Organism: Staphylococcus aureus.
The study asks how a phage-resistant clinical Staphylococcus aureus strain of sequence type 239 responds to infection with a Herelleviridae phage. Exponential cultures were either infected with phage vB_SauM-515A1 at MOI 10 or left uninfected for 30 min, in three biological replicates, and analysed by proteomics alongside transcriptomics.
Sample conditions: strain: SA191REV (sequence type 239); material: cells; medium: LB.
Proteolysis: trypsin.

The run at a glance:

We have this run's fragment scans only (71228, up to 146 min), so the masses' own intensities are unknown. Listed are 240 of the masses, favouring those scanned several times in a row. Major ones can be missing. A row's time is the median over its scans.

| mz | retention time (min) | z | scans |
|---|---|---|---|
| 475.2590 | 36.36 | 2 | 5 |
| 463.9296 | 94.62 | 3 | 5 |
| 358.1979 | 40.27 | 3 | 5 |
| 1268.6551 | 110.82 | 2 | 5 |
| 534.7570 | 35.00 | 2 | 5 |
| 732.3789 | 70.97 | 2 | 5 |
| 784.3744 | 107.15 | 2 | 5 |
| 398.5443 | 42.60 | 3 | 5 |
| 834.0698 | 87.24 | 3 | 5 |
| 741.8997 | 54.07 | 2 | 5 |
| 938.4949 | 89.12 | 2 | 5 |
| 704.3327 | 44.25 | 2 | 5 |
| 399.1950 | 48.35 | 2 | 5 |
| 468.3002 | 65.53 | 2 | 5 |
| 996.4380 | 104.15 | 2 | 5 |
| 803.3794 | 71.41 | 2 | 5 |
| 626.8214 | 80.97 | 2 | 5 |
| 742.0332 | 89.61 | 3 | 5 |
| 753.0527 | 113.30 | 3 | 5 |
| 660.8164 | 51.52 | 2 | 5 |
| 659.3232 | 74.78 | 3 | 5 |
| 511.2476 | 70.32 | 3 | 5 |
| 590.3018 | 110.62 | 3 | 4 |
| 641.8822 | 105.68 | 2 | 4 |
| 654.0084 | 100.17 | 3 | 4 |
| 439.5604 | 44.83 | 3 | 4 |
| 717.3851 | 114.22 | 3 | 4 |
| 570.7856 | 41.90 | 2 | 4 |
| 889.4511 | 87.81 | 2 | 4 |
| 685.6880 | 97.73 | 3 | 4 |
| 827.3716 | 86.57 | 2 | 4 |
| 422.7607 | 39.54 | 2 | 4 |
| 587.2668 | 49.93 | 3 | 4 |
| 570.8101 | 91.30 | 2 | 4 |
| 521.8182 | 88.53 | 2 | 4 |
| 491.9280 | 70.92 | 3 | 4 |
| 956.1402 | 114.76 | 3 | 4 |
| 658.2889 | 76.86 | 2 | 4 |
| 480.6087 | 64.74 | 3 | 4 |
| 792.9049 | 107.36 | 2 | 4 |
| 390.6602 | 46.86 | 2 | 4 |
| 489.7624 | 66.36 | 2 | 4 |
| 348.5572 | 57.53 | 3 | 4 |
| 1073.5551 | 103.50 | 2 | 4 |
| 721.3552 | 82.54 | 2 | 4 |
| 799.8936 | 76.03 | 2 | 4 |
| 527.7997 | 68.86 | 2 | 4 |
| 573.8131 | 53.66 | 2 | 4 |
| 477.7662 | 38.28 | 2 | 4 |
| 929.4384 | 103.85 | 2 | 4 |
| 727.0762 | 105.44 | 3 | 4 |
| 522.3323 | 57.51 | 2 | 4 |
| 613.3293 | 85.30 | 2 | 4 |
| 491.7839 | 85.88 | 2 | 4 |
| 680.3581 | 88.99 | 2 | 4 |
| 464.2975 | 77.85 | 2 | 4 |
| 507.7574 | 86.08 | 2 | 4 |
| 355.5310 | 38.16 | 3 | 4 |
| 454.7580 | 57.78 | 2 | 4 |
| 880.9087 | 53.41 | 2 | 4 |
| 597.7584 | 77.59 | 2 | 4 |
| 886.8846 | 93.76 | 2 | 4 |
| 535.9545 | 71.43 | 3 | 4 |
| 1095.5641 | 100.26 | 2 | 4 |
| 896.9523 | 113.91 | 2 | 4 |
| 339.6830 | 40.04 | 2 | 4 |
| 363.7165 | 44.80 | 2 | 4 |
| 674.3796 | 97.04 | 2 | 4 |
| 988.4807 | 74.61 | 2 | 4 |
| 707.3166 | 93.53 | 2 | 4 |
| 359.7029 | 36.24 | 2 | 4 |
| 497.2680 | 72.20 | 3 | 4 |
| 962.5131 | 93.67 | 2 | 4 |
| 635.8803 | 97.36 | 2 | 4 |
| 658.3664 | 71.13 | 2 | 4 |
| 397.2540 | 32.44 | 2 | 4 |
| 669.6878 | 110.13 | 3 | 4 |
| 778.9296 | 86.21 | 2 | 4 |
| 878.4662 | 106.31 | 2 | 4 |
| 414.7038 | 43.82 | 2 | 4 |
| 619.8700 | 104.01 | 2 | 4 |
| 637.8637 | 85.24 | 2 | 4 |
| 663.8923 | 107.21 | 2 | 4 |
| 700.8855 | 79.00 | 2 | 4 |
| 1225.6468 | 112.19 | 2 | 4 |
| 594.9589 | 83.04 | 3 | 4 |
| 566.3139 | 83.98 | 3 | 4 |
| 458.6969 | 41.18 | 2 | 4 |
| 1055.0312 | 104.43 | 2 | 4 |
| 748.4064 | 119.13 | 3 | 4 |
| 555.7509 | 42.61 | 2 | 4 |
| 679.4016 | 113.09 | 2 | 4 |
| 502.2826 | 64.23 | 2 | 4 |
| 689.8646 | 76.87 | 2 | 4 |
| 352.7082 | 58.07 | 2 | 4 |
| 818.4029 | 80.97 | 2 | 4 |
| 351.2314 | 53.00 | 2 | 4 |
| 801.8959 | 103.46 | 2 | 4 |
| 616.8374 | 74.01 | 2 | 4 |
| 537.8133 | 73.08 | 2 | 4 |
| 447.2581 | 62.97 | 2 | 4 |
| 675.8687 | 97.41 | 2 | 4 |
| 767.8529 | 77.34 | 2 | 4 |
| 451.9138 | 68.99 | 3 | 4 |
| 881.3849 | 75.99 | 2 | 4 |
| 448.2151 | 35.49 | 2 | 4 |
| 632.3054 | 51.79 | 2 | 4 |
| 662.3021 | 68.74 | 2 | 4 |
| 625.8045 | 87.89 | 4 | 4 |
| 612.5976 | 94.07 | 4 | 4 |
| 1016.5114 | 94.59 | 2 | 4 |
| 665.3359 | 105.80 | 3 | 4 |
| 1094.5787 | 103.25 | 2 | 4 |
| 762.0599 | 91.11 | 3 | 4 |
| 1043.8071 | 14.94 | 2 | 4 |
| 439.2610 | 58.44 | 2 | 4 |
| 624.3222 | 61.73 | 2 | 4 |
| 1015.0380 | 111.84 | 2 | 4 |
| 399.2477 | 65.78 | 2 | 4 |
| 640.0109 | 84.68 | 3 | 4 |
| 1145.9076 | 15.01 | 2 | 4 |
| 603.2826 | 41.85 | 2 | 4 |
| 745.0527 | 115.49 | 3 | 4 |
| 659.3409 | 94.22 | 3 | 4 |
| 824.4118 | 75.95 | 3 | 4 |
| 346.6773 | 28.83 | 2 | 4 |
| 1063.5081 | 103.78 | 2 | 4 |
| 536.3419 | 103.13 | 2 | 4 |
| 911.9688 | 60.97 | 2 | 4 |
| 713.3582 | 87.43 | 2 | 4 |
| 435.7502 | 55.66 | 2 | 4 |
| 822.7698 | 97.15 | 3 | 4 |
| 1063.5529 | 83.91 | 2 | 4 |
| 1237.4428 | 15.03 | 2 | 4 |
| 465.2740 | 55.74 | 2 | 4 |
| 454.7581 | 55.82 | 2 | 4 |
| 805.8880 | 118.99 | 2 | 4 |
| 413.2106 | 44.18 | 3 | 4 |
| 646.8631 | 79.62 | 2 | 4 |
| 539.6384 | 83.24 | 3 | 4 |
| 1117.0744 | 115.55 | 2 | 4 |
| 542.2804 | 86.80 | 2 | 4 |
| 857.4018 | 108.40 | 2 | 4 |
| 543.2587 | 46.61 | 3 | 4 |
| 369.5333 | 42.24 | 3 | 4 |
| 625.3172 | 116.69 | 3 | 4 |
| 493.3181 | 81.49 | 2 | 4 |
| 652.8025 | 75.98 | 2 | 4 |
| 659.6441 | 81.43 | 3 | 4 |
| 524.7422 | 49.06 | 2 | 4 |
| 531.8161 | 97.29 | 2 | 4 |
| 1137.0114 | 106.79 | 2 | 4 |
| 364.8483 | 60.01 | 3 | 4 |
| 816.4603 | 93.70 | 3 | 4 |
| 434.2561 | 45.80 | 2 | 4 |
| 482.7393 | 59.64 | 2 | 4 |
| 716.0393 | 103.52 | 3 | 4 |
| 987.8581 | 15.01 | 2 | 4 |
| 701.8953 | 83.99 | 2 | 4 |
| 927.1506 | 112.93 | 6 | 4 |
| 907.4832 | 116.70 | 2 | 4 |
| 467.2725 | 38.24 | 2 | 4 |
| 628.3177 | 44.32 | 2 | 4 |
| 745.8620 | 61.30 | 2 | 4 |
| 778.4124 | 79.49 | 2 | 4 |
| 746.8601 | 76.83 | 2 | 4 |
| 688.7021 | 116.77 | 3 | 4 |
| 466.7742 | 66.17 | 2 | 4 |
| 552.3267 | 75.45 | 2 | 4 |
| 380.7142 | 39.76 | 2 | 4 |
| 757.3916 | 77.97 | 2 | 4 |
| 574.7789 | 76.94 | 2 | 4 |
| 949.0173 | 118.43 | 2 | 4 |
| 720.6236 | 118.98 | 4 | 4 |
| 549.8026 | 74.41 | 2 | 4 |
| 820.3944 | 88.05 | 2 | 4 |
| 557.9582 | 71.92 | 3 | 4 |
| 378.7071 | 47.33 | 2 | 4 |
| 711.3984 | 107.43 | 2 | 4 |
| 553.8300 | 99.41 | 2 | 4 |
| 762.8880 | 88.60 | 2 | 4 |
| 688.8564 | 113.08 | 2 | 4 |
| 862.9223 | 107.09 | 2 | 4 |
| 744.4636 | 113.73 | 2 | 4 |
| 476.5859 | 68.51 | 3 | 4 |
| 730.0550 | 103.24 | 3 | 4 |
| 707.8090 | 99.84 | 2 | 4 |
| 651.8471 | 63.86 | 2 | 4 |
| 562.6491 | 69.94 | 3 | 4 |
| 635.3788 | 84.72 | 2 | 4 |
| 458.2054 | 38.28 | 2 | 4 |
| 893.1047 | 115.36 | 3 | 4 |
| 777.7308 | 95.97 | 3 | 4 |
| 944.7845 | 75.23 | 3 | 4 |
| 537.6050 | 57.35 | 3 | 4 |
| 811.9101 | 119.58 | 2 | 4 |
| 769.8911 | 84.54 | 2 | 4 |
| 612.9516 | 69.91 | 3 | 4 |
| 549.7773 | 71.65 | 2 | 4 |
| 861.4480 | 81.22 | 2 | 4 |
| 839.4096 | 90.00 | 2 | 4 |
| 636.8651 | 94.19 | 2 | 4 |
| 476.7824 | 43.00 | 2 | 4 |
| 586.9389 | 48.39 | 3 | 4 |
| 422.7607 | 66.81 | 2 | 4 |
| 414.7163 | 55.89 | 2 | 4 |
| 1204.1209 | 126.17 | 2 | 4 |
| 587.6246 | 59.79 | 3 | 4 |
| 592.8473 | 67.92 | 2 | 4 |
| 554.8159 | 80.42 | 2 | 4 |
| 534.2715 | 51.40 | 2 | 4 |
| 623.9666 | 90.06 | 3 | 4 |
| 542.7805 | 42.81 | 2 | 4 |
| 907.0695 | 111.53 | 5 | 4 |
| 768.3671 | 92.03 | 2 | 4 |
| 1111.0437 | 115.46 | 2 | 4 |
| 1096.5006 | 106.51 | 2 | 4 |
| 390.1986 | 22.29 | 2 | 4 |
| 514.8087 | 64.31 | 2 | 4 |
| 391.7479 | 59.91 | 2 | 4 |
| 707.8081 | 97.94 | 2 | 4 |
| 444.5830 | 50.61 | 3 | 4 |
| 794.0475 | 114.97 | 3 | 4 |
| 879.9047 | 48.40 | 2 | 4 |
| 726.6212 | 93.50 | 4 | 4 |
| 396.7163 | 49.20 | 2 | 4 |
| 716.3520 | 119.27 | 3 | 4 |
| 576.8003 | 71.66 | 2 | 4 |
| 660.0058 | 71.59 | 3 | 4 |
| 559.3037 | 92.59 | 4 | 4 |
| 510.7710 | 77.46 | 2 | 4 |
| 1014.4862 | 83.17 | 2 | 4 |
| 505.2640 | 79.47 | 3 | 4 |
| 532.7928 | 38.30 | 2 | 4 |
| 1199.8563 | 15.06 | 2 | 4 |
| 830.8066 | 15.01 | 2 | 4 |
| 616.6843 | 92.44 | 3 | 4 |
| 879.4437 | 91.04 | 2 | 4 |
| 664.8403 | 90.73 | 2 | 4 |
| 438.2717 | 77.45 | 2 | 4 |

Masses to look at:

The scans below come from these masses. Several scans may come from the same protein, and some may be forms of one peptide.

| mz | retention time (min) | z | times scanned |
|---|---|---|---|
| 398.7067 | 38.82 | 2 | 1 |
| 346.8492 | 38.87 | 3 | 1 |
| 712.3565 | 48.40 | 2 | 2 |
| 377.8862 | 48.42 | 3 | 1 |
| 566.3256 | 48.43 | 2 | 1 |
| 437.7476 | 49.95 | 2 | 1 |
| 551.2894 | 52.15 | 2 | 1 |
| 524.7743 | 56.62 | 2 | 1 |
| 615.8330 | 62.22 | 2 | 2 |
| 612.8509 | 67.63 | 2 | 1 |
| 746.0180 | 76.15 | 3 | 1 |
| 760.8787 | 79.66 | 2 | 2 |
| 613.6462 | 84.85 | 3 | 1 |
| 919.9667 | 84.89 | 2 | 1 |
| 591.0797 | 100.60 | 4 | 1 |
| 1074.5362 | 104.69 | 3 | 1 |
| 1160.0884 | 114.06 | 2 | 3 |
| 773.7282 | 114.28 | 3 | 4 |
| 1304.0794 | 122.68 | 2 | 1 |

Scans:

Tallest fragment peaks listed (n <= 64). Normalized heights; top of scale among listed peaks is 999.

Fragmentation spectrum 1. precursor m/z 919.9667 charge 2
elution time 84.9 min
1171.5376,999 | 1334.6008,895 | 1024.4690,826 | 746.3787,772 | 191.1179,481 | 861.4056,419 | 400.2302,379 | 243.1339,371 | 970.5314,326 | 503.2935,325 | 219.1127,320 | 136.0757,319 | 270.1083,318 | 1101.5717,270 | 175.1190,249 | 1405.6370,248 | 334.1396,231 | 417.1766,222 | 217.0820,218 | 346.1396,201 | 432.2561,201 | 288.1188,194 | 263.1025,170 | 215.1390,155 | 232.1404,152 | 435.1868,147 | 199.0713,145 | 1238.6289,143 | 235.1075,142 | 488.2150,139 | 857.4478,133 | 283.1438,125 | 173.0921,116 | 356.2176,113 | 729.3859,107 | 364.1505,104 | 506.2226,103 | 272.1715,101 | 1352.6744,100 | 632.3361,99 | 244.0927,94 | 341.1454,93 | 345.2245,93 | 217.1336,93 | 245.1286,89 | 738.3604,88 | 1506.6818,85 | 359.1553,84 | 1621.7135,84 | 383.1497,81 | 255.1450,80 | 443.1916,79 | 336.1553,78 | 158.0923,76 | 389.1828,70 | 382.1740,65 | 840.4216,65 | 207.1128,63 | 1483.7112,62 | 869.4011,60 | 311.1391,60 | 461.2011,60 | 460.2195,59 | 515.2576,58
Possible identities:
1) LEIMNHMLQTIDQPR | 0.99
Protein: Polyribonucleotide nucleotidyltransferase (pnp, Q99UJ8)
Marked peaks: 158.0923: y1-NH3 | 175.1190: y1 | 215.1390: a2 | 243.1339: b2 | 255.1450: y2-NH3 | 272.1715: y2 | 341.1454: internal DQP | 356.2176: b3 | 383.1497: internal MNH | 400.2302: y3 | 488.2150: internal EIMN | 515.2576: y4 | 729.3859: y6 | 738.3604: b6 | 840.4216: y7-NH3 | 857.4478: y7 | 869.4011: b7 | 970.5314: y8 | 1101.5717: y9 | 1238.6289: y10 | 1352.6744: y11 | 1483.7112: y12
Likely co-fragmented peptide: AFDTAYFYDNEASLGR, charge 2, m/z 920.41; its peaks: 219.1127: b2 | 232.1404: y2 | 334.1396: b3 | 345.2245: y3 | 432.2561: y4 | 435.1868: b4 | 503.2935: y5 | 506.2226: b5 | 632.3361: y6 | 746.3787: y7 | 861.4056: y8 | 1024.4690: y9 | 1171.5376: y10 | 1334.6008: y11 | 1405.6370: y12 | 1506.6818: y13 | 1621.7135: y14

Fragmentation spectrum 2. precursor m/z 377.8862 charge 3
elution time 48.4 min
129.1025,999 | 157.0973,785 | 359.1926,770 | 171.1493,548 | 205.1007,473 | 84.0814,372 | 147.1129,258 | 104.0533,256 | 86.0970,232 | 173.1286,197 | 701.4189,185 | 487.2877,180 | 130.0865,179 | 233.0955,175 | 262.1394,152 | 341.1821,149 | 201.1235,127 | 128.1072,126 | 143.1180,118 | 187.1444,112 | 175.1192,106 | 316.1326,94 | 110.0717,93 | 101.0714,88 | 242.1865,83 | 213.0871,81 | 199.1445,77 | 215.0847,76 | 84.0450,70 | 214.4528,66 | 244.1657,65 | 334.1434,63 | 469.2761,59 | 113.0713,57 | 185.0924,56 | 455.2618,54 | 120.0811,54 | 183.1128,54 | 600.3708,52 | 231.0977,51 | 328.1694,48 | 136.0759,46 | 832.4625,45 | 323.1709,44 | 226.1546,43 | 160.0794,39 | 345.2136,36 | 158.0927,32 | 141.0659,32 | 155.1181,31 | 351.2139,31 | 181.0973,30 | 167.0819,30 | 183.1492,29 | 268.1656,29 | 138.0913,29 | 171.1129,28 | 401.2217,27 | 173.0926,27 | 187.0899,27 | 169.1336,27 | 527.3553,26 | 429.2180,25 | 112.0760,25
Possible identities:
1) VVTMTIKPDK | 0.99
Protein: Polyribonucleotide nucleotidyltransferase (pnp, Q99UJ8)
Marked peaks: 84.0814: imm. K-NH3 | 86.0970: imm. L/I | 104.0533: imm. M | 129.1025: y1-H2O | 130.0865: y1-NH3 | 147.1129: y1 | 171.1493: a2 | 199.1445: b2 | 262.1394: y2 | 316.1326: internal TMT-H2O | 334.1434: internal TMT | 341.1821: y3-H2O | 351.2139: y6^2 | 359.1926: y3 | 469.2761: y4-H2O | 487.2877: y4 | 600.3708: y5 | 701.4189: y6 | 832.4625: y7

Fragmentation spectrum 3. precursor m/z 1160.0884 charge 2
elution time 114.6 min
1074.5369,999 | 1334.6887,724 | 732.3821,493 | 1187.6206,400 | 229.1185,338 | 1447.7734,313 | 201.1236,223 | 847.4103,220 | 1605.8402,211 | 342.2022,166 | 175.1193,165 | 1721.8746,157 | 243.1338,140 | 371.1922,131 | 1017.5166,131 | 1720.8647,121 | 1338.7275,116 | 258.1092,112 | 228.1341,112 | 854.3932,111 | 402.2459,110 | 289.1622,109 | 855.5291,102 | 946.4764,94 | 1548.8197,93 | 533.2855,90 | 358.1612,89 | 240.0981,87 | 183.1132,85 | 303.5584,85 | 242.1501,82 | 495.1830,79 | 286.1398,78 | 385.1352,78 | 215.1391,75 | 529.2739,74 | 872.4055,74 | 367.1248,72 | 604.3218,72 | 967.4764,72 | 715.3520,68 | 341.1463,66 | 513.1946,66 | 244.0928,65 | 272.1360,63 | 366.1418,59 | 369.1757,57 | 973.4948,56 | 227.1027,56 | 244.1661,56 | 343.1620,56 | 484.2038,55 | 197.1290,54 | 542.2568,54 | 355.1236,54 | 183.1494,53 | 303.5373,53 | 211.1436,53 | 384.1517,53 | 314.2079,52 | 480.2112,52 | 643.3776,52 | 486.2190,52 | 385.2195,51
Possible identities:
1) LDIEQDGTIFIGAVDQAMINR | 0.99
Protein: Polyribonucleotide nucleotidyltransferase (pnp, Q99UJ8)
Marked peaks: 175.1193: y1 | 197.1290: internal TI-H2O | 201.1236: a2 | 215.1391: internal TI | 228.1341: internal IN | 229.1185: b2 | 240.0981: internal EQ-H2O | 242.1501: internal IGA | 243.1338: internal IE | 244.0928: internal QD | 258.1092: internal EQ | 272.1360: y2-NH3 | 286.1398: internal AVD | 289.1622: y2 | 314.2079: a3 | 342.2022: b3 | 343.1620: internal VDQ | 358.1612: internal DIE | 371.1922: internal IEQ | 385.2195: y3-NH3 | 402.2459: y3 | 486.2190: internal DIEQ | 533.2855: y4 | 604.3218: y5 | 715.3520: y6-NH3 | 732.3821: y6 | 847.4103: y7 | 854.3932: b8-H2O | 872.4055: b8 | 946.4764: y8 | 967.4764: b9-H2O | 1017.5166: y9 | 1074.5369: y10 | 1187.6206: y11 | 1334.6887: y12 | 1447.7734: y13 | 1548.8197: y14 | 1605.8402: y15 | 1720.8647: y16 | 1721.8746: y16 isotope

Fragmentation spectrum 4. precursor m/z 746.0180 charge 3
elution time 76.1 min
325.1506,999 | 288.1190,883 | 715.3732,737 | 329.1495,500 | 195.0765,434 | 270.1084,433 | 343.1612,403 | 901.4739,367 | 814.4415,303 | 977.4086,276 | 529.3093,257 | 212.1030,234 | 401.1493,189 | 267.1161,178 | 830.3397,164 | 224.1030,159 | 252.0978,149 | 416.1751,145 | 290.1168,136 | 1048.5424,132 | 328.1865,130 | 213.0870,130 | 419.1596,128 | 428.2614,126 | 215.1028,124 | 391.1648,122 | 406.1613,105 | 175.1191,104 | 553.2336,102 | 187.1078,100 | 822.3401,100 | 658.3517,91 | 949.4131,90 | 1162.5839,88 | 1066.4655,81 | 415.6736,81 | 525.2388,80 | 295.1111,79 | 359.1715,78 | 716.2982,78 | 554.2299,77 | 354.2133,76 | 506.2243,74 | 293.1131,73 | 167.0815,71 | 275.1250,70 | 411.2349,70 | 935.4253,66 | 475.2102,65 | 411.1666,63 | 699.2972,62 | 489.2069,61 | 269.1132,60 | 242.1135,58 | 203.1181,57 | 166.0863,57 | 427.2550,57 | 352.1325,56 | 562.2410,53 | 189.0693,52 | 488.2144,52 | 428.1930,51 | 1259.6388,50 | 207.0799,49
Possible identities:
1) FMHHYNFPNFSVGETGPVR | 0.99
Protein: Polyribonucleotide nucleotidyltransferase (pnp, Q99UJ8)
Marked peaks: 175.1191: y1 | 270.1084: internal GET-H2O | 288.1190: internal GET | 354.2133: y3-NH3 | 359.1715: internal NFP | 411.2349: y4-NH3 | 415.6736: b6^2 | 416.1751: b3 | 428.2614: y4 | 489.2069: b7^2 | 525.2388: a4 | 529.3093: y5 | 553.2336: b4 | 562.2410: internal HYNF | 658.3517: y6 | 715.3732: y7 | 716.2982: b5 | 814.4415: y8 | 830.3397: b6 | 901.4739: y9 | 949.4131: a7 | 977.4086: b7 | 1048.5424: y10 | 1162.5839: y11 | 1259.6388: y12

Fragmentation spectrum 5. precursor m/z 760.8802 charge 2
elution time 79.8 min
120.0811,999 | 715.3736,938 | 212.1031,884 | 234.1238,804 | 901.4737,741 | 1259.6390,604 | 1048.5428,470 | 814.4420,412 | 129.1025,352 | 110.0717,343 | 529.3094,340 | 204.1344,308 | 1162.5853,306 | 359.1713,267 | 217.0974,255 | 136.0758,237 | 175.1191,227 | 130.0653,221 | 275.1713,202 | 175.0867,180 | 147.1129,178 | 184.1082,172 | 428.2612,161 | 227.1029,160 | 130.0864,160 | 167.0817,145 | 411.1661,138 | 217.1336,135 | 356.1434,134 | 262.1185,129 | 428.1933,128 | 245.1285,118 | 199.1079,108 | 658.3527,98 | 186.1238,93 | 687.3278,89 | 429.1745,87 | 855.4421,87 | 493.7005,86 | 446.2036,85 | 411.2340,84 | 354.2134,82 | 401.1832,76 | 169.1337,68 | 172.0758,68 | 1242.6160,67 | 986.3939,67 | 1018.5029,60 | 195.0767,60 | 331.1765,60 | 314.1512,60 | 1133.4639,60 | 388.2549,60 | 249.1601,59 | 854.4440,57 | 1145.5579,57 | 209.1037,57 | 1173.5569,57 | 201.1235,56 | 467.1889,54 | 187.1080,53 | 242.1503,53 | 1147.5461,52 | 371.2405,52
Compared with scan 4, this peptide measures about 715.29 Da lighter. Shared peaks include scan 4's y5, y6, y7, y8, y9, y10, y11 and y12. Moved by the same mass: scan 4's b7 to 262.1185 (b2 here).
Possible identities:
1) NFPNFSVGETGPVR | 0.99
Protein: Polyribonucleotide nucleotidyltransferase (pnp, Q99UJ8)
Marked peaks: 120.0811: imm. F | 175.1191: y1 | 184.1082: internal PN-CO | 187.1080: internal SV | 212.1031: internal PN | 217.1336: internal FP-CO | 234.1238: a2 | 245.1285: internal FP | 262.1185: b2 | 331.1765: a3 | 354.2134: y3-NH3 | 359.1713: b3 | 371.2405: y3 | 411.2340: y4-NH3 | 428.2612: y4 | 446.2036: internal PNFS | 529.3094: y5 | 658.3527: y6 | 715.3736: y7 | 814.4420: y8 | 901.4737: y9 | 1048.5428: y10 | 1145.5579: y11-NH3 | 1162.5853: y11 | 1242.6160: y12-NH3 | 1259.6390: y12

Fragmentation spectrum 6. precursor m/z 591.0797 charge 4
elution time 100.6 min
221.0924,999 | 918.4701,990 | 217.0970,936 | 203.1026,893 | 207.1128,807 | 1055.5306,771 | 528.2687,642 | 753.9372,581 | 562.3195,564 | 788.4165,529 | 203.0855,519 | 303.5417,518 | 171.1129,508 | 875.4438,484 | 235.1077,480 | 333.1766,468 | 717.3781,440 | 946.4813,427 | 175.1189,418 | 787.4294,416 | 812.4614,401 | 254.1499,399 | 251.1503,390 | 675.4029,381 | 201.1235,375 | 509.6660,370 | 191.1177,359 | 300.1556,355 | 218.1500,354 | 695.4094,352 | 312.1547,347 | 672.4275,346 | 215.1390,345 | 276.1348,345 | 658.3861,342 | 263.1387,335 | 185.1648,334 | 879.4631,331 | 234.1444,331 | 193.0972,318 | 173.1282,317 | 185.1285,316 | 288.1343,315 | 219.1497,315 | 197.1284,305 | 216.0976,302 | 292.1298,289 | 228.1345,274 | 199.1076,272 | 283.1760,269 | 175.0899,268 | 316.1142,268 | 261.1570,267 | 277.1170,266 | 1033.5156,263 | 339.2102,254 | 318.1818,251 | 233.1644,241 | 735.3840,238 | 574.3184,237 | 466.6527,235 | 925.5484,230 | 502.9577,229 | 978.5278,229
Possible identities:
1) YGAFVGLFPGKDALLHISQISK | 0.90
Protein: Polyribonucleotide nucleotidyltransferase (pnp, Q99UJ8)
Marked peaks: 193.0972: a2 | 221.0924: b2 | 234.1444: y2 | 292.1298: b3 | 502.9577: y14^3 | 562.3195: y5 | 675.4029: y6 | 753.9372: y14^2 | 812.4614: y7 | 925.5484: y8

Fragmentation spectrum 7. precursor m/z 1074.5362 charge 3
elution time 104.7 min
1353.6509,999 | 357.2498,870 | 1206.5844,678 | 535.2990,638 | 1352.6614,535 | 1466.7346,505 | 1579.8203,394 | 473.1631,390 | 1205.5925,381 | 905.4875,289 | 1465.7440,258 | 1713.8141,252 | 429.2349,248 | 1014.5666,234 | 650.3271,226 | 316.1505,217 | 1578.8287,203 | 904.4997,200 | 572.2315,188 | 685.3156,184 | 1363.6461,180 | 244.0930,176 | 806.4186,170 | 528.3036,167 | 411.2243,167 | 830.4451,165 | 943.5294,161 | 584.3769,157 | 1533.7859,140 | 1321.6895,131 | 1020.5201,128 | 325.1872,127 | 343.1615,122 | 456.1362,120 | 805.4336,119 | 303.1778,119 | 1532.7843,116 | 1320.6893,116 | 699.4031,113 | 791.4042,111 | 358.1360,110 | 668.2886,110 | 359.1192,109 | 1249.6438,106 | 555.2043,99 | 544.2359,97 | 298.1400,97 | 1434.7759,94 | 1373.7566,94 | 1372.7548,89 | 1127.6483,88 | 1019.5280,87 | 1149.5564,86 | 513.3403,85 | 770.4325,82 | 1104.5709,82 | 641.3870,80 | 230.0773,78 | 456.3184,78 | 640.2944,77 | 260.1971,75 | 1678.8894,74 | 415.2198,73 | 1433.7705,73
Possible identities:
1) IVSEVLESN(+0.98)GSSSQASIC(+57.02)GSTLALMDAGVPIK | 0.80
2) anything else | 0.20
Protein: Polyribonucleotide nucleotidyltransferase (pnp, Q99UJ8), if the peptide is right
Marked peaks: 244.0930: internal DAG | 260.1971: y2 | 298.1400: internal VSE-H2O | 316.1505: internal VSE | 325.1872: internal AGVP | 343.1615: internal DAGV | 357.2498: y3 | 411.2243: b4-H2O | 415.2198: internal VSEV | 429.2349: b4 | 456.3184: y4 | 513.3403: y5 | 528.3036: b5 | 584.3769: y6 | 641.3870: b6 | 699.4031: y7 | 770.4325: b7 | 830.4451: y8 | 943.5294: y9 | 1014.5666: y10 | 1127.6483: y11 | 1372.7548: y14 | 1373.7566: y14 isotope | 1532.7843: y15 | 1533.7859: y15 isotope

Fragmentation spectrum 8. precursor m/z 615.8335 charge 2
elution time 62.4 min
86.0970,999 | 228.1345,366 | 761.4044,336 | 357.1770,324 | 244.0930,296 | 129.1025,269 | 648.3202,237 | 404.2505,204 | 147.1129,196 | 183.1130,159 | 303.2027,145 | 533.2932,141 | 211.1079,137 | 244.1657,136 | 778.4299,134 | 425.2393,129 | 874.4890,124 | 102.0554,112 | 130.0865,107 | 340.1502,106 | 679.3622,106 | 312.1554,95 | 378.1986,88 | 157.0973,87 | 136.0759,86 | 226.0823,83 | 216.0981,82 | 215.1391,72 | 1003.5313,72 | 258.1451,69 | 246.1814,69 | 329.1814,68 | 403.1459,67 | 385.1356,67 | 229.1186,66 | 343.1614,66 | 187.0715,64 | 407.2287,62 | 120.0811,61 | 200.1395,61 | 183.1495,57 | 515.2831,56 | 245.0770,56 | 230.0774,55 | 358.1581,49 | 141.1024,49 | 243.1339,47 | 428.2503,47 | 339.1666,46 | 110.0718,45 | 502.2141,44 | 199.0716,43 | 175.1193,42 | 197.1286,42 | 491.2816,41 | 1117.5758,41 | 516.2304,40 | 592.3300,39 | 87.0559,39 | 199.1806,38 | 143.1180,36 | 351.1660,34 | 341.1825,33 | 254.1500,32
Possible identities:
1) INEIIDETGVK | 0.99
Protein: Polyribonucleotide nucleotidyltransferase (pnp, Q99UJ8)
Marked peaks: 86.0970: imm. L/I | 87.0559: imm. N | 102.0554: imm. E | 129.1025: y1-H2O | 130.0865: y1-NH3 | 147.1129: y1 | 157.0973: internal GV | 200.1395: a2 | 211.1079: b2-NH3 | 215.1391: internal EI-CO | 216.0981: internal NE-CO | 226.0823: internal NE-H2O | 228.1345: b2 | 229.1186: internal ID | 243.1339: internal EI | 244.0930: internal NE | 245.0770: internal DE | 246.1814: y2 | 258.1451: y5-H2O^2 | 303.2027: y3 | 329.1814: a3 | 339.1666: b3-H2O | 340.1502: b3-NH3 | 357.1770: b3 | 358.1581: internal IDE | 403.1459: internal DETG | 404.2505: y4 | 515.2831: y5-H2O | 533.2932: y5 | 648.3202: y6 | 761.4044: y7 | 874.4890: y8 | 1003.5313: y9 | 1117.5758: y10

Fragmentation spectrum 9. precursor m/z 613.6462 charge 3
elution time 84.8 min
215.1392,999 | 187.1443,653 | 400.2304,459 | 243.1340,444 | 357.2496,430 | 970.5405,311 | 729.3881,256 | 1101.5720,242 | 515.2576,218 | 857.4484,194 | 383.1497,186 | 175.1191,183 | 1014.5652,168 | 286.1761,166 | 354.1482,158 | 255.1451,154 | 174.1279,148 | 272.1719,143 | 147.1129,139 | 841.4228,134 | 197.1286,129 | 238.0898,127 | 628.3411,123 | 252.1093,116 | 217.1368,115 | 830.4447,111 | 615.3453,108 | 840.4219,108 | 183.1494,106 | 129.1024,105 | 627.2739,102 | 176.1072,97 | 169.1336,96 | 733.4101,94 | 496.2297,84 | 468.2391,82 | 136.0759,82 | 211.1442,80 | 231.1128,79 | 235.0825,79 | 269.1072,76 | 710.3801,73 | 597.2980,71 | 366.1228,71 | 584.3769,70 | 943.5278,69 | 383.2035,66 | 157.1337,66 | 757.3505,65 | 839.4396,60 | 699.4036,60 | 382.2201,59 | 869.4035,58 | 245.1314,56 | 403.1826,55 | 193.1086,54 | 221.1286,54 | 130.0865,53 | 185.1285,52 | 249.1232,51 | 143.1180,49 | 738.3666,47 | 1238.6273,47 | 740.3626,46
Same neutral mass as scan 1, in a different charge state and at about the same time. Recurring here: scan 1's y2, y3, y4, y6, y7, y8, y9 and y10.
Possible identities:
1) LEIMNHMLQTIDQPR | 0.99
Protein: Polyribonucleotide nucleotidyltransferase (pnp, Q99UJ8)
Marked peaks: 175.1191: y1 | 215.1392: a2 | 217.1368: internal IM-CO | 243.1340: b2 | 245.1314: internal IM | 252.1093: internal NH | 255.1451: y2-NH3 | 269.1072: internal HM | 272.1719: y2 | 382.2201: y3-H2O | 383.1497: internal MNH | 383.2035: y3-NH3 | 400.2304: y3 | 515.2576: y4 | 597.2980: b10-H2O^2 | 628.3411: y5 | 729.3881: y6 | 738.3666: b6 | 839.4396: y7-H2O | 840.4219: y7-NH3 | 857.4484: y7 | 869.4035: b7 | 970.5405: y8 | 1101.5720: y9 | 1238.6273: y10

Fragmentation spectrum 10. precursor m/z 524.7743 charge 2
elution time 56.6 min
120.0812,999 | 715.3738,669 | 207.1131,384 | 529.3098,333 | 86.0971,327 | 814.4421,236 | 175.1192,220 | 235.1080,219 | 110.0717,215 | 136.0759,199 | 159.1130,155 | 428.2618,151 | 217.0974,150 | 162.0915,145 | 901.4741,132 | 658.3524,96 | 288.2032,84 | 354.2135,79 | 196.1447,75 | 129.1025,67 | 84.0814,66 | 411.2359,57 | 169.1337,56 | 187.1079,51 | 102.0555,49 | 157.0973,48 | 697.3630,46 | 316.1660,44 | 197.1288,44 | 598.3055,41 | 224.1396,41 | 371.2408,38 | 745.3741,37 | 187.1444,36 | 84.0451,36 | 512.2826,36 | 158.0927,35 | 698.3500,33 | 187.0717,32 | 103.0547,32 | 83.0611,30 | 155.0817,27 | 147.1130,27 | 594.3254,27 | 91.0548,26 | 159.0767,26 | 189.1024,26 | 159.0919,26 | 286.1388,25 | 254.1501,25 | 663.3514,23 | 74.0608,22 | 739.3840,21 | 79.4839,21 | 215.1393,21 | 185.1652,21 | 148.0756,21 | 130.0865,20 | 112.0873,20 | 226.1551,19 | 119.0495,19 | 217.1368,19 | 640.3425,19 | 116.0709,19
Relative to scan 5, the neutral mass is about 472.21 Da lighter. The peaks in common include scan 5's y1, y3, y4, y5, y6, y7, y8 and y9.
Possible identities:
1) FSVGETGPVR | 0.99
Protein: Polyribonucleotide nucleotidyltransferase (pnp, Q99UJ8)
Marked peaks: 74.0608: imm. T | 84.0451: imm. E-H2O | 102.0555: imm. E | 112.0873: imm. R-NH3 | 120.0812: imm. F | 129.1025: internal VG-CO | 155.0817: internal GP | 157.0973: internal VG | 158.0927: y1-NH3 | 159.0767: internal TG | 159.1130: internal SV-CO | 169.1337: internal PV-CO | 175.1192: y1 | 187.0717: internal GE | 187.1079: internal SV | 197.1288: internal PV | 207.1131: a2 | 217.0974: b2-H2O | 235.1080: b2 | 254.1501: internal GPV | 286.1388: internal VGE | 316.1660: b3-H2O | 354.2135: y3-NH3 | 371.2408: y3 | 411.2359: y4-NH3 | 428.2618: y4 | 512.2826: y5-NH3 | 529.3098: y5 | 640.3425: y6-H2O | 658.3524: y6 | 697.3630: y7-H2O | 698.3500: y7-NH3 | 715.3738: y7 | 814.4421: y8 | 901.4741: y9

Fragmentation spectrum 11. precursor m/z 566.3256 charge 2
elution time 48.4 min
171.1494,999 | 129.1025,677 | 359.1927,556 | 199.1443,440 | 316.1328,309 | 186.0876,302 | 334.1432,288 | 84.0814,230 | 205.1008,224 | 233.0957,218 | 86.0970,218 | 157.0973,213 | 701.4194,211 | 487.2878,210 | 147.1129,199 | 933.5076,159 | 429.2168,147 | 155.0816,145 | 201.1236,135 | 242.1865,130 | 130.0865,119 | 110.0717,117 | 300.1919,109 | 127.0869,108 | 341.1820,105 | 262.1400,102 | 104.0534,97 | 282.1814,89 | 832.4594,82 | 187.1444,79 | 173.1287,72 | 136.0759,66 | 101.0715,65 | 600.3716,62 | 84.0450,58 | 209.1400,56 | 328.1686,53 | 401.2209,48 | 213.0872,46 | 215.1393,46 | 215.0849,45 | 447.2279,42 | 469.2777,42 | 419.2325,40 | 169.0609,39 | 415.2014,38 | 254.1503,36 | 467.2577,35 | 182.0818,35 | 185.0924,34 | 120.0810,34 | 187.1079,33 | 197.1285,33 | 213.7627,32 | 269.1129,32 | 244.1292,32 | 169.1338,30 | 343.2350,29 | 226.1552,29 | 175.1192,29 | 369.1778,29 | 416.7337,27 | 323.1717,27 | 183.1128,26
Same neutral mass as scan 2, in a different charge state and at about the same time. The peaks in common include that scan's b2, y1, y2, y3, y4, y5, y6 and y7.
Possible identities:
1) VVTMTIKPDK | 0.99
Protein: Polyribonucleotide nucleotidyltransferase (pnp, Q99UJ8)
Marked peaks: 84.0814: imm. K-NH3 | 86.0970: imm. L/I | 104.0534: imm. M | 129.1025: y1-H2O | 130.0865: y1-NH3 | 147.1129: y1 | 171.1494: a2 | 173.1287: internal VT-CO | 183.1128: internal VT-H2O | 185.0924: internal PD-CO | 187.1444: internal TI-CO | 197.1285: internal TI-H2O | 199.1443: b2 | 201.1236: internal VT | 205.1008: internal TM-CO | 213.0872: internal PD | 215.0849: internal TM-H2O | 215.1393: internal TI | 226.1552: internal KP | 233.0957: internal TM | 242.1865: internal IK | 244.1292: y2-H2O | 262.1400: y2 | 282.1814: b3-H2O | 300.1919: b3 | 316.1328: internal TMT-H2O | 334.1432: internal TMT | 341.1820: y3-H2O | 343.2350: internal TIK | 359.1927: y3 | 416.7337: y7^2 | 447.2279: internal TMTI | 467.2577: y8^2 | 469.2777: y4-H2O | 487.2878: y4 | 600.3716: y5 | 701.4194: y6 | 832.4594: y7 | 933.5076: y8

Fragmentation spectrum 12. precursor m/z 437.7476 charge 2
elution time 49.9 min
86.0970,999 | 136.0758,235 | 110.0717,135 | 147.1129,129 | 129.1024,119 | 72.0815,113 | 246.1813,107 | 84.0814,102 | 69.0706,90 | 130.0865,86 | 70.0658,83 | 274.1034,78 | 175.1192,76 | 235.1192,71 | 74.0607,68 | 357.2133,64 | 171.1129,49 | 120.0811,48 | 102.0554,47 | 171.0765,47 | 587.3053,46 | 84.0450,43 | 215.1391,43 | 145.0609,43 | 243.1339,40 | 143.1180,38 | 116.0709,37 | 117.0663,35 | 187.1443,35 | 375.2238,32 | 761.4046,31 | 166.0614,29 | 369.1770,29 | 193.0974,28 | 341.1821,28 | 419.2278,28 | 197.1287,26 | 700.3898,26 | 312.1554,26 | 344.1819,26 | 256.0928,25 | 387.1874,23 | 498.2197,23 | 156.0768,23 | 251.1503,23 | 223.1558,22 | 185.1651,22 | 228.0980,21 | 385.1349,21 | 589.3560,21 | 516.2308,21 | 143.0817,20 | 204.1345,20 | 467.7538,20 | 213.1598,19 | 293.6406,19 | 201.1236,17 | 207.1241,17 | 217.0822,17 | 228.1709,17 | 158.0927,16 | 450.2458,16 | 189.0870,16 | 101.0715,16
Possible identities:
1) IGDTIEVK | 0.99
Protein: Polyribonucleotide nucleotidyltransferase (pnp, Q99UJ8)
Marked peaks: 72.0815: imm. V | 74.0607: imm. T | 84.0450: imm. E-H2O | 84.0814: imm. K-NH3 | 86.0970: imm. L/I | 102.0554: imm. E | 129.1024: y1-H2O | 130.0865: y1-NH3 | 143.1180: a2 | 147.1129: y1 | 171.1129: b2 | 187.1443: internal TI-CO | 189.0870: internal DT-CO | 197.1287: internal TI-H2O | 215.1391: internal TI | 217.0822: internal DT | 228.1709: y2-H2O | 243.1339: internal IE | 246.1813: y2 | 256.0928: internal GDT-H2O | 274.1034: internal GDT | 344.1819: y6-NH3^2 | 357.2133: y3-H2O | 369.1770: b4-H2O | 375.2238: y3 | 387.1874: b4 | 589.3560: y5 | 761.4046: y7

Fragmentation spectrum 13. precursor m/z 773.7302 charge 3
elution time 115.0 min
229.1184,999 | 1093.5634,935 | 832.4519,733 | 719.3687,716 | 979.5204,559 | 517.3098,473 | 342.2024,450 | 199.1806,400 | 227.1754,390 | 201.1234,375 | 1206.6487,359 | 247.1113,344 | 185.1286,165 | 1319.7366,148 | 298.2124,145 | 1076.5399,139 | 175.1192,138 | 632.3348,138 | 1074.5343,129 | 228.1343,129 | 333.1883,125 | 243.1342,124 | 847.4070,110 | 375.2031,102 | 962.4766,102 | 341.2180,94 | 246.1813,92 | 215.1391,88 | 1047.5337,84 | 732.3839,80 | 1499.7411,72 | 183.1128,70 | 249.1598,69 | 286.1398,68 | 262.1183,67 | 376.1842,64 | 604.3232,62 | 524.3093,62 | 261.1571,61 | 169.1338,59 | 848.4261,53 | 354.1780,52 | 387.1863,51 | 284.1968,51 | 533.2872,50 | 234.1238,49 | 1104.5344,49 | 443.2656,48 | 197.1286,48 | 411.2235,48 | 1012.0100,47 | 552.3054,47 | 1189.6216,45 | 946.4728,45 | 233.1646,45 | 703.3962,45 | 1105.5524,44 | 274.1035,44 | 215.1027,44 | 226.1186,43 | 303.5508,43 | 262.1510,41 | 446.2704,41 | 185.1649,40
The same neutral mass as scan 3, at another charge and at about the same time. Recurring here: scan 3's b3, y1, y4, y5, y6, y7, y8 and y10.
Possible identities:
1) LDIEQDGTIFIGAVDQAMINR | 0.90
Protein: Polyribonucleotide nucleotidyltransferase (pnp, Q99UJ8)
Marked peaks: 175.1192: y1 | 201.1234: a2 | 228.1343: internal GAV | 229.1184: b2 | 274.1035: internal DGT | 286.1398: internal AVD | 341.2180: internal IGAV | 342.2024: b3 | 387.1863: internal DGTI | 533.2872: y4 | 604.3232: y5 | 732.3839: y6 | 847.4070: y7 | 946.4728: y8 | 1074.5343: y10
Likely co-fragmented peptide: VELLNFISDAIASR, charge 2, m/z 774.43; its peaks: 262.1510: y2 | 333.1883: y3 | 446.2704: y4 | 517.3098: y5 | 632.3348: y6 | 719.3687: y7 | 832.4519: y8 | 979.5204: y9 | 1093.5634: y10 | 1206.6487: y11 | 1319.7366: y12

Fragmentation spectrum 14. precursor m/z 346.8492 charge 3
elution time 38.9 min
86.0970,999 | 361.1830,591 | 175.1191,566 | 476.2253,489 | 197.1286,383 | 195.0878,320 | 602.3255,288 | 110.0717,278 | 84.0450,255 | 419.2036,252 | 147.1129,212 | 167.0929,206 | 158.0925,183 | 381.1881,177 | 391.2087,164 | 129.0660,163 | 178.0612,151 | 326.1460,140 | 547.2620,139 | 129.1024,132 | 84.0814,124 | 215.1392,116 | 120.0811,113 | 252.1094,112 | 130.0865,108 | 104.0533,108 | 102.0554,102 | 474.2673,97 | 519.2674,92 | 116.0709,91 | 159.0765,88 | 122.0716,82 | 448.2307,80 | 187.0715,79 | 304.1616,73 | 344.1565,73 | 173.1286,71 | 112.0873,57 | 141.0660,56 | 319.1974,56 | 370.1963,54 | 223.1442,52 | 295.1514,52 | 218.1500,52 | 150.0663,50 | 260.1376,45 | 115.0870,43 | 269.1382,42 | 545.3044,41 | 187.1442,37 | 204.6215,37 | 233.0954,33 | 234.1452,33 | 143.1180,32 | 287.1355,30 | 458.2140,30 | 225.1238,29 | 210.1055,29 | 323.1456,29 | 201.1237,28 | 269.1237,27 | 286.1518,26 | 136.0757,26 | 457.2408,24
Possible identities:
1) EIGHGALGER | 0.99
Protein: Polyribonucleotide nucleotidyltransferase (pnp, Q99UJ8)
Marked peaks: 84.0450: imm. E-H2O | 86.0970: imm. L/I | 102.0554: a1 | 110.0717: imm. H | 112.0873: imm. R-NH3 | 129.0660: internal GA | 158.0925: y1-NH3 | 159.0765: internal GE-CO | 167.0929: internal GH-CO | 175.1191: y1 | 187.0715: internal GE | 195.0878: internal GH | 210.1055: b4-H2O^2 | 215.1392: a2 | 225.1238: b2-H2O | 252.1094: internal GHG | 286.1518: y2-H2O | 287.1355: y2-NH3 | 304.1616: y2 | 323.1456: internal GHGA | 344.1565: y3-NH3 | 361.1830: y3 | 370.1963: y7^2 | 419.2036: b4-H2O | 457.2408: y4-NH3 | 474.2673: y4 | 476.2253: b5-H2O | 545.3044: y5 | 547.2620: b6-H2O | 602.3255: y6

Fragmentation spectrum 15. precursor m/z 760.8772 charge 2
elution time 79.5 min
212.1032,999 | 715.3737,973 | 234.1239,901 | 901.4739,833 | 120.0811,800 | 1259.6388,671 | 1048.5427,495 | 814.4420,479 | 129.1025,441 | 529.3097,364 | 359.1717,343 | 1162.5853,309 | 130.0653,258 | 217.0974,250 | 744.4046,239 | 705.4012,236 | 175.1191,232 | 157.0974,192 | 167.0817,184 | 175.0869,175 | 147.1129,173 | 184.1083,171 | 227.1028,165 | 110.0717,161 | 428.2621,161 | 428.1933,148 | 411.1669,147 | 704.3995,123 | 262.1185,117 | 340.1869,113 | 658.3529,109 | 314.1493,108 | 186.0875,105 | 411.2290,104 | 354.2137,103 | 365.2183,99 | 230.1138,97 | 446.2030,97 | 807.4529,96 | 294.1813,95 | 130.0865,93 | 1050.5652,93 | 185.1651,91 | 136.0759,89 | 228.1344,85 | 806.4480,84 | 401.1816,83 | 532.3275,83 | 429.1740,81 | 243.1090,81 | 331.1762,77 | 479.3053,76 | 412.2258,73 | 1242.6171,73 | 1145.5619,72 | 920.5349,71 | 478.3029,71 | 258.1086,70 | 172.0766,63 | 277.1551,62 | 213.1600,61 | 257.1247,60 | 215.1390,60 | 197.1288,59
Same precursor as scan 5 and at about the same time. Shared peaks include that scan's y5, y6, y7, y8, y9, y10, y11 and y12.
Possible identities:
1) NFPNFSVGETGPVR | 0.99
Protein: Polyribonucleotide nucleotidyltransferase (pnp, Q99UJ8)
Marked peaks: 120.0811: imm. F | 129.1025: internal VG-CO | 157.0974: internal VG | 175.1191: y1 | 184.1083: internal PN-CO | 197.1288: internal PV | 212.1032: internal PN | 234.1239: a2 | 262.1185: b2 | 331.1762: a3 | 354.2137: y3-NH3 | 359.1717: b3 | 428.2621: y4 | 446.2030: internal PNFS | 529.3097: y5 | 658.3529: y6 | 715.3737: y7 | 814.4420: y8 | 901.4739: y9 | 1048.5427: y10 | 1145.5619: y11-NH3 | 1162.5853: y11 | 1242.6171: y12-NH3 | 1259.6388: y12

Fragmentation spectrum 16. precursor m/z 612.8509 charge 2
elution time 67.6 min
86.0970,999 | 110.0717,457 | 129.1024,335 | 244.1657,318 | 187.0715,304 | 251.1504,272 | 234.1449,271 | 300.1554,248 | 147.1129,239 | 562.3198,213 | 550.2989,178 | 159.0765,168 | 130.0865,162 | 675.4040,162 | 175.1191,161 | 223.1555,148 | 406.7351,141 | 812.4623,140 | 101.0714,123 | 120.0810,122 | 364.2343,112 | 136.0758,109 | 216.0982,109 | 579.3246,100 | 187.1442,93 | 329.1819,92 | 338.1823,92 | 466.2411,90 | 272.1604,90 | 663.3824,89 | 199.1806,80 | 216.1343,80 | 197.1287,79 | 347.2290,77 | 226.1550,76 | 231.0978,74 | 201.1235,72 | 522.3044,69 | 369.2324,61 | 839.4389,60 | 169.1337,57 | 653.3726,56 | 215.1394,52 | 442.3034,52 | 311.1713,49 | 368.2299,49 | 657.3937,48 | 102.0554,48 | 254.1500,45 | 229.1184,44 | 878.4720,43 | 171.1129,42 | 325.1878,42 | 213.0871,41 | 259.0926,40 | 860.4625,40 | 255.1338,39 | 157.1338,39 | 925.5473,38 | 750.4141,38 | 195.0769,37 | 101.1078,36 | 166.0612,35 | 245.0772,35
Relative to scan 6, this peptide measures about 1136.60 Da lighter. The peaks in common include that scan's y2, y5, y6, y7 and y8.
Possible identities:
1) DALLHISQISK | 0.99
Protein: Polyribonucleotide nucleotidyltransferase (pnp, Q99UJ8)
Marked peaks: 86.0970: imm. L/I | 101.0714: imm. Q | 101.1078: imm. K | 110.0717: imm. H | 129.1024: y1-H2O | 130.0865: y1-NH3 | 147.1129: y1 | 159.0765: a2 | 187.0715: b2 | 201.1235: internal IS | 216.0982: internal SQ | 216.1343: y2-H2O | 223.1555: internal LH-CO | 234.1449: y2 | 251.1504: internal LH | 272.1604: a3 | 300.1554: b3 | 311.1713: internal ISQ-H2O | 329.1819: internal ISQ | 338.1823: internal HIS | 347.2290: y3 | 364.2343: internal LLH | 406.7351: y7^2 | 466.2411: internal HISQ | 522.3044: a5 | 550.2989: b5 | 562.3198: y5 | 657.3937: y6-H2O | 663.3824: b6 | 675.4040: y6 | 750.4141: b7 | 812.4623: y7 | 860.4625: b8-H2O | 878.4720: b8 | 925.5473: y8

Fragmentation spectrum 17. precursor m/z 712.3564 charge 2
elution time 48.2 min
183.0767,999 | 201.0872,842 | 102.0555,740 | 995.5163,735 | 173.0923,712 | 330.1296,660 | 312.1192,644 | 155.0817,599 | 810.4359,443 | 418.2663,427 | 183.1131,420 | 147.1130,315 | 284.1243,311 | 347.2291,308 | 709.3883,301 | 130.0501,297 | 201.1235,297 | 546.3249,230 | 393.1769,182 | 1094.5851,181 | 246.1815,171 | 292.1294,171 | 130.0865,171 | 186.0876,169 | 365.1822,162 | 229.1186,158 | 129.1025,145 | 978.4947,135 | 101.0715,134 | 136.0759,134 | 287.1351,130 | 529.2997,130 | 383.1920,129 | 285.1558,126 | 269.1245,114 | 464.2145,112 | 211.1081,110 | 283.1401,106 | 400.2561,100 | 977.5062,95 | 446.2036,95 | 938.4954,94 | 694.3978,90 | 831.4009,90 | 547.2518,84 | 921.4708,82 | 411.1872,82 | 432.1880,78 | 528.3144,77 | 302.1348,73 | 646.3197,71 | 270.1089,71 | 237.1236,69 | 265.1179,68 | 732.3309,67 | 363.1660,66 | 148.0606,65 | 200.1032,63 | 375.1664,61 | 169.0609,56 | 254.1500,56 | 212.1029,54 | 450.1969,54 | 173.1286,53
Possible identities:
1) EAEVGQTYQATVK | 0.99
Protein: Polyribonucleotide nucleotidyltransferase (pnp, Q99UJ8)
Marked peaks: 101.0715: imm. Q | 102.0555: a1 | 129.1025: y1-H2O | 130.0865: y1-NH3 | 136.0759: imm. Y | 147.1130: y1 | 173.0923: a2 | 173.1286: internal TV-CO | 183.0767: b2-H2O | 183.1131: internal TV-H2O | 186.0876: internal GQ | 200.1032: internal QA | 201.0872: b2 | 201.1235: internal TV | 211.1081: internal EV-H2O | 229.1186: internal EV | 237.1236: internal TY-CO | 246.1815: y2 | 265.1179: internal TY | 269.1245: internal GQT-H2O | 285.1558: internal VGQ | 287.1351: internal GQT | 292.1294: internal YQ | 302.1348: a3 | 312.1192: b3-H2O | 330.1296: b3 | 347.2291: y3 | 363.1660: internal YQA | 375.1664: internal QTY-H2O | 393.1769: internal QTY | 400.2561: y4-H2O | 411.1872: b4-H2O | 418.2663: y4 | 450.1969: internal GQTY | 464.2145: internal TYQA | 528.3144: y5-H2O | 529.2997: y5-NH3 | 546.3249: y5 | 709.3883: y6 | 810.4359: y7 | 921.4708: y8-NH3 | 938.4954: y8 | 977.5062: y9-H2O | 978.4947: y9-NH3 | 995.5163: y9 | 1094.5851: y10

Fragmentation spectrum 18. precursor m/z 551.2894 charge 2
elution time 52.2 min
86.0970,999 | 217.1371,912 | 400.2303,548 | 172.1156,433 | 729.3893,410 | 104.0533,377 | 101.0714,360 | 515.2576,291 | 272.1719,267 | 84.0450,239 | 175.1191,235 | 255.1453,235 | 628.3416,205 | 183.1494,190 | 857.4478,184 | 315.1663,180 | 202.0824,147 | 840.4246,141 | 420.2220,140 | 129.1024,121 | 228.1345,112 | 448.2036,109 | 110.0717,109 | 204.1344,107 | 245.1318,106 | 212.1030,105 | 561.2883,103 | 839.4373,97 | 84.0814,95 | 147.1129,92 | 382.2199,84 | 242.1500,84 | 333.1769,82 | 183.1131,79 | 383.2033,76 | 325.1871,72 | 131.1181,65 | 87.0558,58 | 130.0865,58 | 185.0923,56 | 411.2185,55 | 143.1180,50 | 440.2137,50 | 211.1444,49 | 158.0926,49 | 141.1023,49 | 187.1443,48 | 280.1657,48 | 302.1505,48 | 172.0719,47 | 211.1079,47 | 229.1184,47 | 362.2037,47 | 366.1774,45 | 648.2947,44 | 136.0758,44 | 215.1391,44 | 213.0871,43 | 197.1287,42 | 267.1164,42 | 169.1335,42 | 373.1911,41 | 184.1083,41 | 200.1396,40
Against scan 9, this peptide measures about 737.35 Da lighter. Recurring here: that scan's y1, y2, y3, y4, y5, y6 and y7.
Possible identities:
1) MLQTIDQPR | 0.99
Protein: Polyribonucleotide nucleotidyltransferase (pnp, Q99UJ8)
Marked peaks: 84.0450: imm. Q-NH3 | 86.0970: imm. L/I | 101.0714: imm. Q | 104.0533: imm. M | 158.0926: y1-NH3 | 175.1191: y1 | 187.1443: internal TI-CO | 197.1287: internal TI-H2O | 215.1391: internal TI | 217.1371: a2 | 229.1184: internal ID | 242.1500: internal LQ | 245.1318: b2 | 255.1453: y2-NH3 | 272.1719: y2 | 373.1911: b3 | 382.2199: y3-H2O | 383.2033: y3-NH3 | 400.2303: y3 | 420.2220: y7-H2O^2 | 515.2576: y4 | 628.3416: y5 | 729.3893: y6 | 839.4373: y7-H2O | 840.4246: y7-NH3 | 857.4478: y7

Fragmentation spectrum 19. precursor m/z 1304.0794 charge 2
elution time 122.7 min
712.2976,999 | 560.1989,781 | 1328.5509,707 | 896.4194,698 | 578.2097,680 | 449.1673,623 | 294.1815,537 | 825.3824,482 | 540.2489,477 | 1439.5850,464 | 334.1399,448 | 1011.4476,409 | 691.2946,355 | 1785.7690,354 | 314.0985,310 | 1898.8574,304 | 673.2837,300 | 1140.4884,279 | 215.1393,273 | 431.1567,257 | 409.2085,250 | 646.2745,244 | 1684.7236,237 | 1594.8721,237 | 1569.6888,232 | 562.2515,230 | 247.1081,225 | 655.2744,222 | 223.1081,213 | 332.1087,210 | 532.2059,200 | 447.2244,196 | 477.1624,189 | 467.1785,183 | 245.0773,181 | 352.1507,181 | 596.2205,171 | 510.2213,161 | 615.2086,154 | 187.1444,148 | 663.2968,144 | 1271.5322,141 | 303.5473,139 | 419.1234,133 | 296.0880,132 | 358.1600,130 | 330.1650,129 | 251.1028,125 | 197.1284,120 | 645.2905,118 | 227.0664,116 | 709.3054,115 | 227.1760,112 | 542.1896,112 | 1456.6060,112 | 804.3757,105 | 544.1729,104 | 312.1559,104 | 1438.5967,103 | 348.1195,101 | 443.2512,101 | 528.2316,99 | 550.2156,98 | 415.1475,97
Possible identities:
1) EDSYTILTDIQGMEDALGDMDFK | 0.99
Protein: Polyribonucleotide nucleotidyltransferase (pnp, Q99UJ8)
Marked peaks: 187.1444: internal TI-CO | 197.1284: internal TI-H2O | 215.1393: internal TI | 223.1081: internal SY-CO | 227.0664: b2-H2O | 227.1760: internal IL | 245.0773: b2 | 251.1028: internal SY | 294.1815: y2 | 312.1559: internal LTD-H2O | 314.0985: b3-H2O | 330.1650: internal LTD | 332.1087: b3 | 334.1399: internal SYT-H2O | 352.1507: internal SYT | 409.2085: y3 | 419.1234: internal GDMD | 443.2512: internal ILTD | 467.1785: internal DSYT | 477.1624: b4-H2O | 540.2489: y4 | 578.2097: b5-H2O | 596.2205: b5 | 655.2744: y5 | 691.2946: b6-H2O | 709.3054: b6 | 712.2976: y6 | 804.3757: b7-H2O | 825.3824: y7 | 896.4194: y8 | 1011.4476: y9 | 1140.4884: y10 | 1271.5322: y11 | 1328.5509: y12 | 1438.5967: y13-H2O | 1439.5850: y13-NH3 | 1456.6060: y13 | 1569.6888: y14 | 1684.7236: y15 | 1785.7690: y16 | 1898.8574: y17

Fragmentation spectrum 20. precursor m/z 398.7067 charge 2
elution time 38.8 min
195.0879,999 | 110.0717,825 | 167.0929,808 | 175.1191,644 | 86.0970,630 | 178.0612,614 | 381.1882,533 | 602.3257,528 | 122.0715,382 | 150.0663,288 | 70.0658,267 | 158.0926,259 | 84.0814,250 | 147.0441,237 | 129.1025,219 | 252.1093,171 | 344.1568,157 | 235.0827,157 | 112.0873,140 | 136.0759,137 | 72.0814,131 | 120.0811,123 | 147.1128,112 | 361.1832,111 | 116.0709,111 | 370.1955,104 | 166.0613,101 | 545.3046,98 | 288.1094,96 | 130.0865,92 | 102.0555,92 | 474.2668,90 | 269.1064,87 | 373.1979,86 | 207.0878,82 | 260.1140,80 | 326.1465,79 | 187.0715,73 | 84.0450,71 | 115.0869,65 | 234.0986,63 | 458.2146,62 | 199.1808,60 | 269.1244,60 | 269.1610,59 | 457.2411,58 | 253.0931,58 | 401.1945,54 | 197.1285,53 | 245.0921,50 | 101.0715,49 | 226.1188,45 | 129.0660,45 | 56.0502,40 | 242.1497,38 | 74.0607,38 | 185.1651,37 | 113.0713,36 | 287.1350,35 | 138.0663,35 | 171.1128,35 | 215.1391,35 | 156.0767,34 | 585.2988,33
Against scan 14, this peptide measures about 242.13 Da lighter. Recurring here: scan 14's y1, y3, y4, y5, y6 and y7^2.
Possible identities:
1) GHGALGER | 0.99
Protein: Polyribonucleotide nucleotidyltransferase (pnp, Q99UJ8)
Marked peaks: 84.0450: imm. E-H2O | 86.0970: imm. L/I | 101.0715: internal GA-CO | 102.0555: imm. E | 110.0717: imm. H | 112.0873: imm. R-NH3 | 129.0660: internal GA | 158.0926: y1-NH3 | 167.0929: a2 | 171.1128: internal LG | 175.1191: y1 | 187.0715: internal GE | 195.0879: b2 | 234.0986: b3-H2O | 242.1497: internal GAL | 252.1093: b3 | 287.1350: y2-NH3 | 344.1568: y3-NH3 | 361.1832: y3 | 370.1955: y7^2 | 457.2411: y4-NH3 | 474.2668: y4 | 545.3046: y5 | 585.2988: y6-NH3 | 602.3257: y6

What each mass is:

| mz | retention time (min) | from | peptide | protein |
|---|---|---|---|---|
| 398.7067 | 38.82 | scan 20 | GHGALGER | pnp |
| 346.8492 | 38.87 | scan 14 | EIGHGALGER | pnp |
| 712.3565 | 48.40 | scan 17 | EAEVGQTYQATVK | pnp |
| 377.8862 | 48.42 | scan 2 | VVTMTIKPDK | pnp |
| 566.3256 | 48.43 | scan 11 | VVTMTIKPDK | pnp |
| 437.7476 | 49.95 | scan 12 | IGDTIEVK | pnp |
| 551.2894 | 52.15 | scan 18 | MLQTIDQPR | pnp |
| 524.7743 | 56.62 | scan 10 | FSVGETGPVR | pnp |
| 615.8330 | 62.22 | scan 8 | INEIIDETGVK | pnp |
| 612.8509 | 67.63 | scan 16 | DALLHISQISK | pnp |
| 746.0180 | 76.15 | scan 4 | FMHHYNFPNFSVGETGPVR | pnp |
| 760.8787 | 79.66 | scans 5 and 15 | NFPNFSVGETGPVR | pnp |
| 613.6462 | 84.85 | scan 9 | LEIMNHMLQTIDQPR | pnp |
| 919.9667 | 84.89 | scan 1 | LEIMNHMLQTIDQPR | pnp |
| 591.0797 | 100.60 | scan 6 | YGAFVGLFPGKDALLHISQISK | pnp |
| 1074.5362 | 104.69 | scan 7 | IVSEVLESN(+0.98)GSSSQASIC(+57.02)GSTLALMDAGVPIK (uncertain) | pnp, if the peptide is right |
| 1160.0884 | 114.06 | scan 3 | LDIEQDGTIFIGAVDQAMINR | pnp |
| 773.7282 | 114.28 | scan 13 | LDIEQDGTIFIGAVDQAMINR | pnp |
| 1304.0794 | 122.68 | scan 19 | EDSYTILTDIQGMEDALGDMDFK | pnp |

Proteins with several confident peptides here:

- Scans 1, 2, 3, 4, 5, 6, 8, 9, 10, 11, 12, 13, 14, 15, 16, 17, 18, 19 and 20: 15 peptides of Polyribonucleotide nucleotidyltransferase (pnp, Q99UJ8). These scans cover residues 380-398, 404-413, 476-498, 535-549, 559-568, 580-611, 622-634, 639-660 and 672-679 of its 698 residues. Scan 7 may belong here too.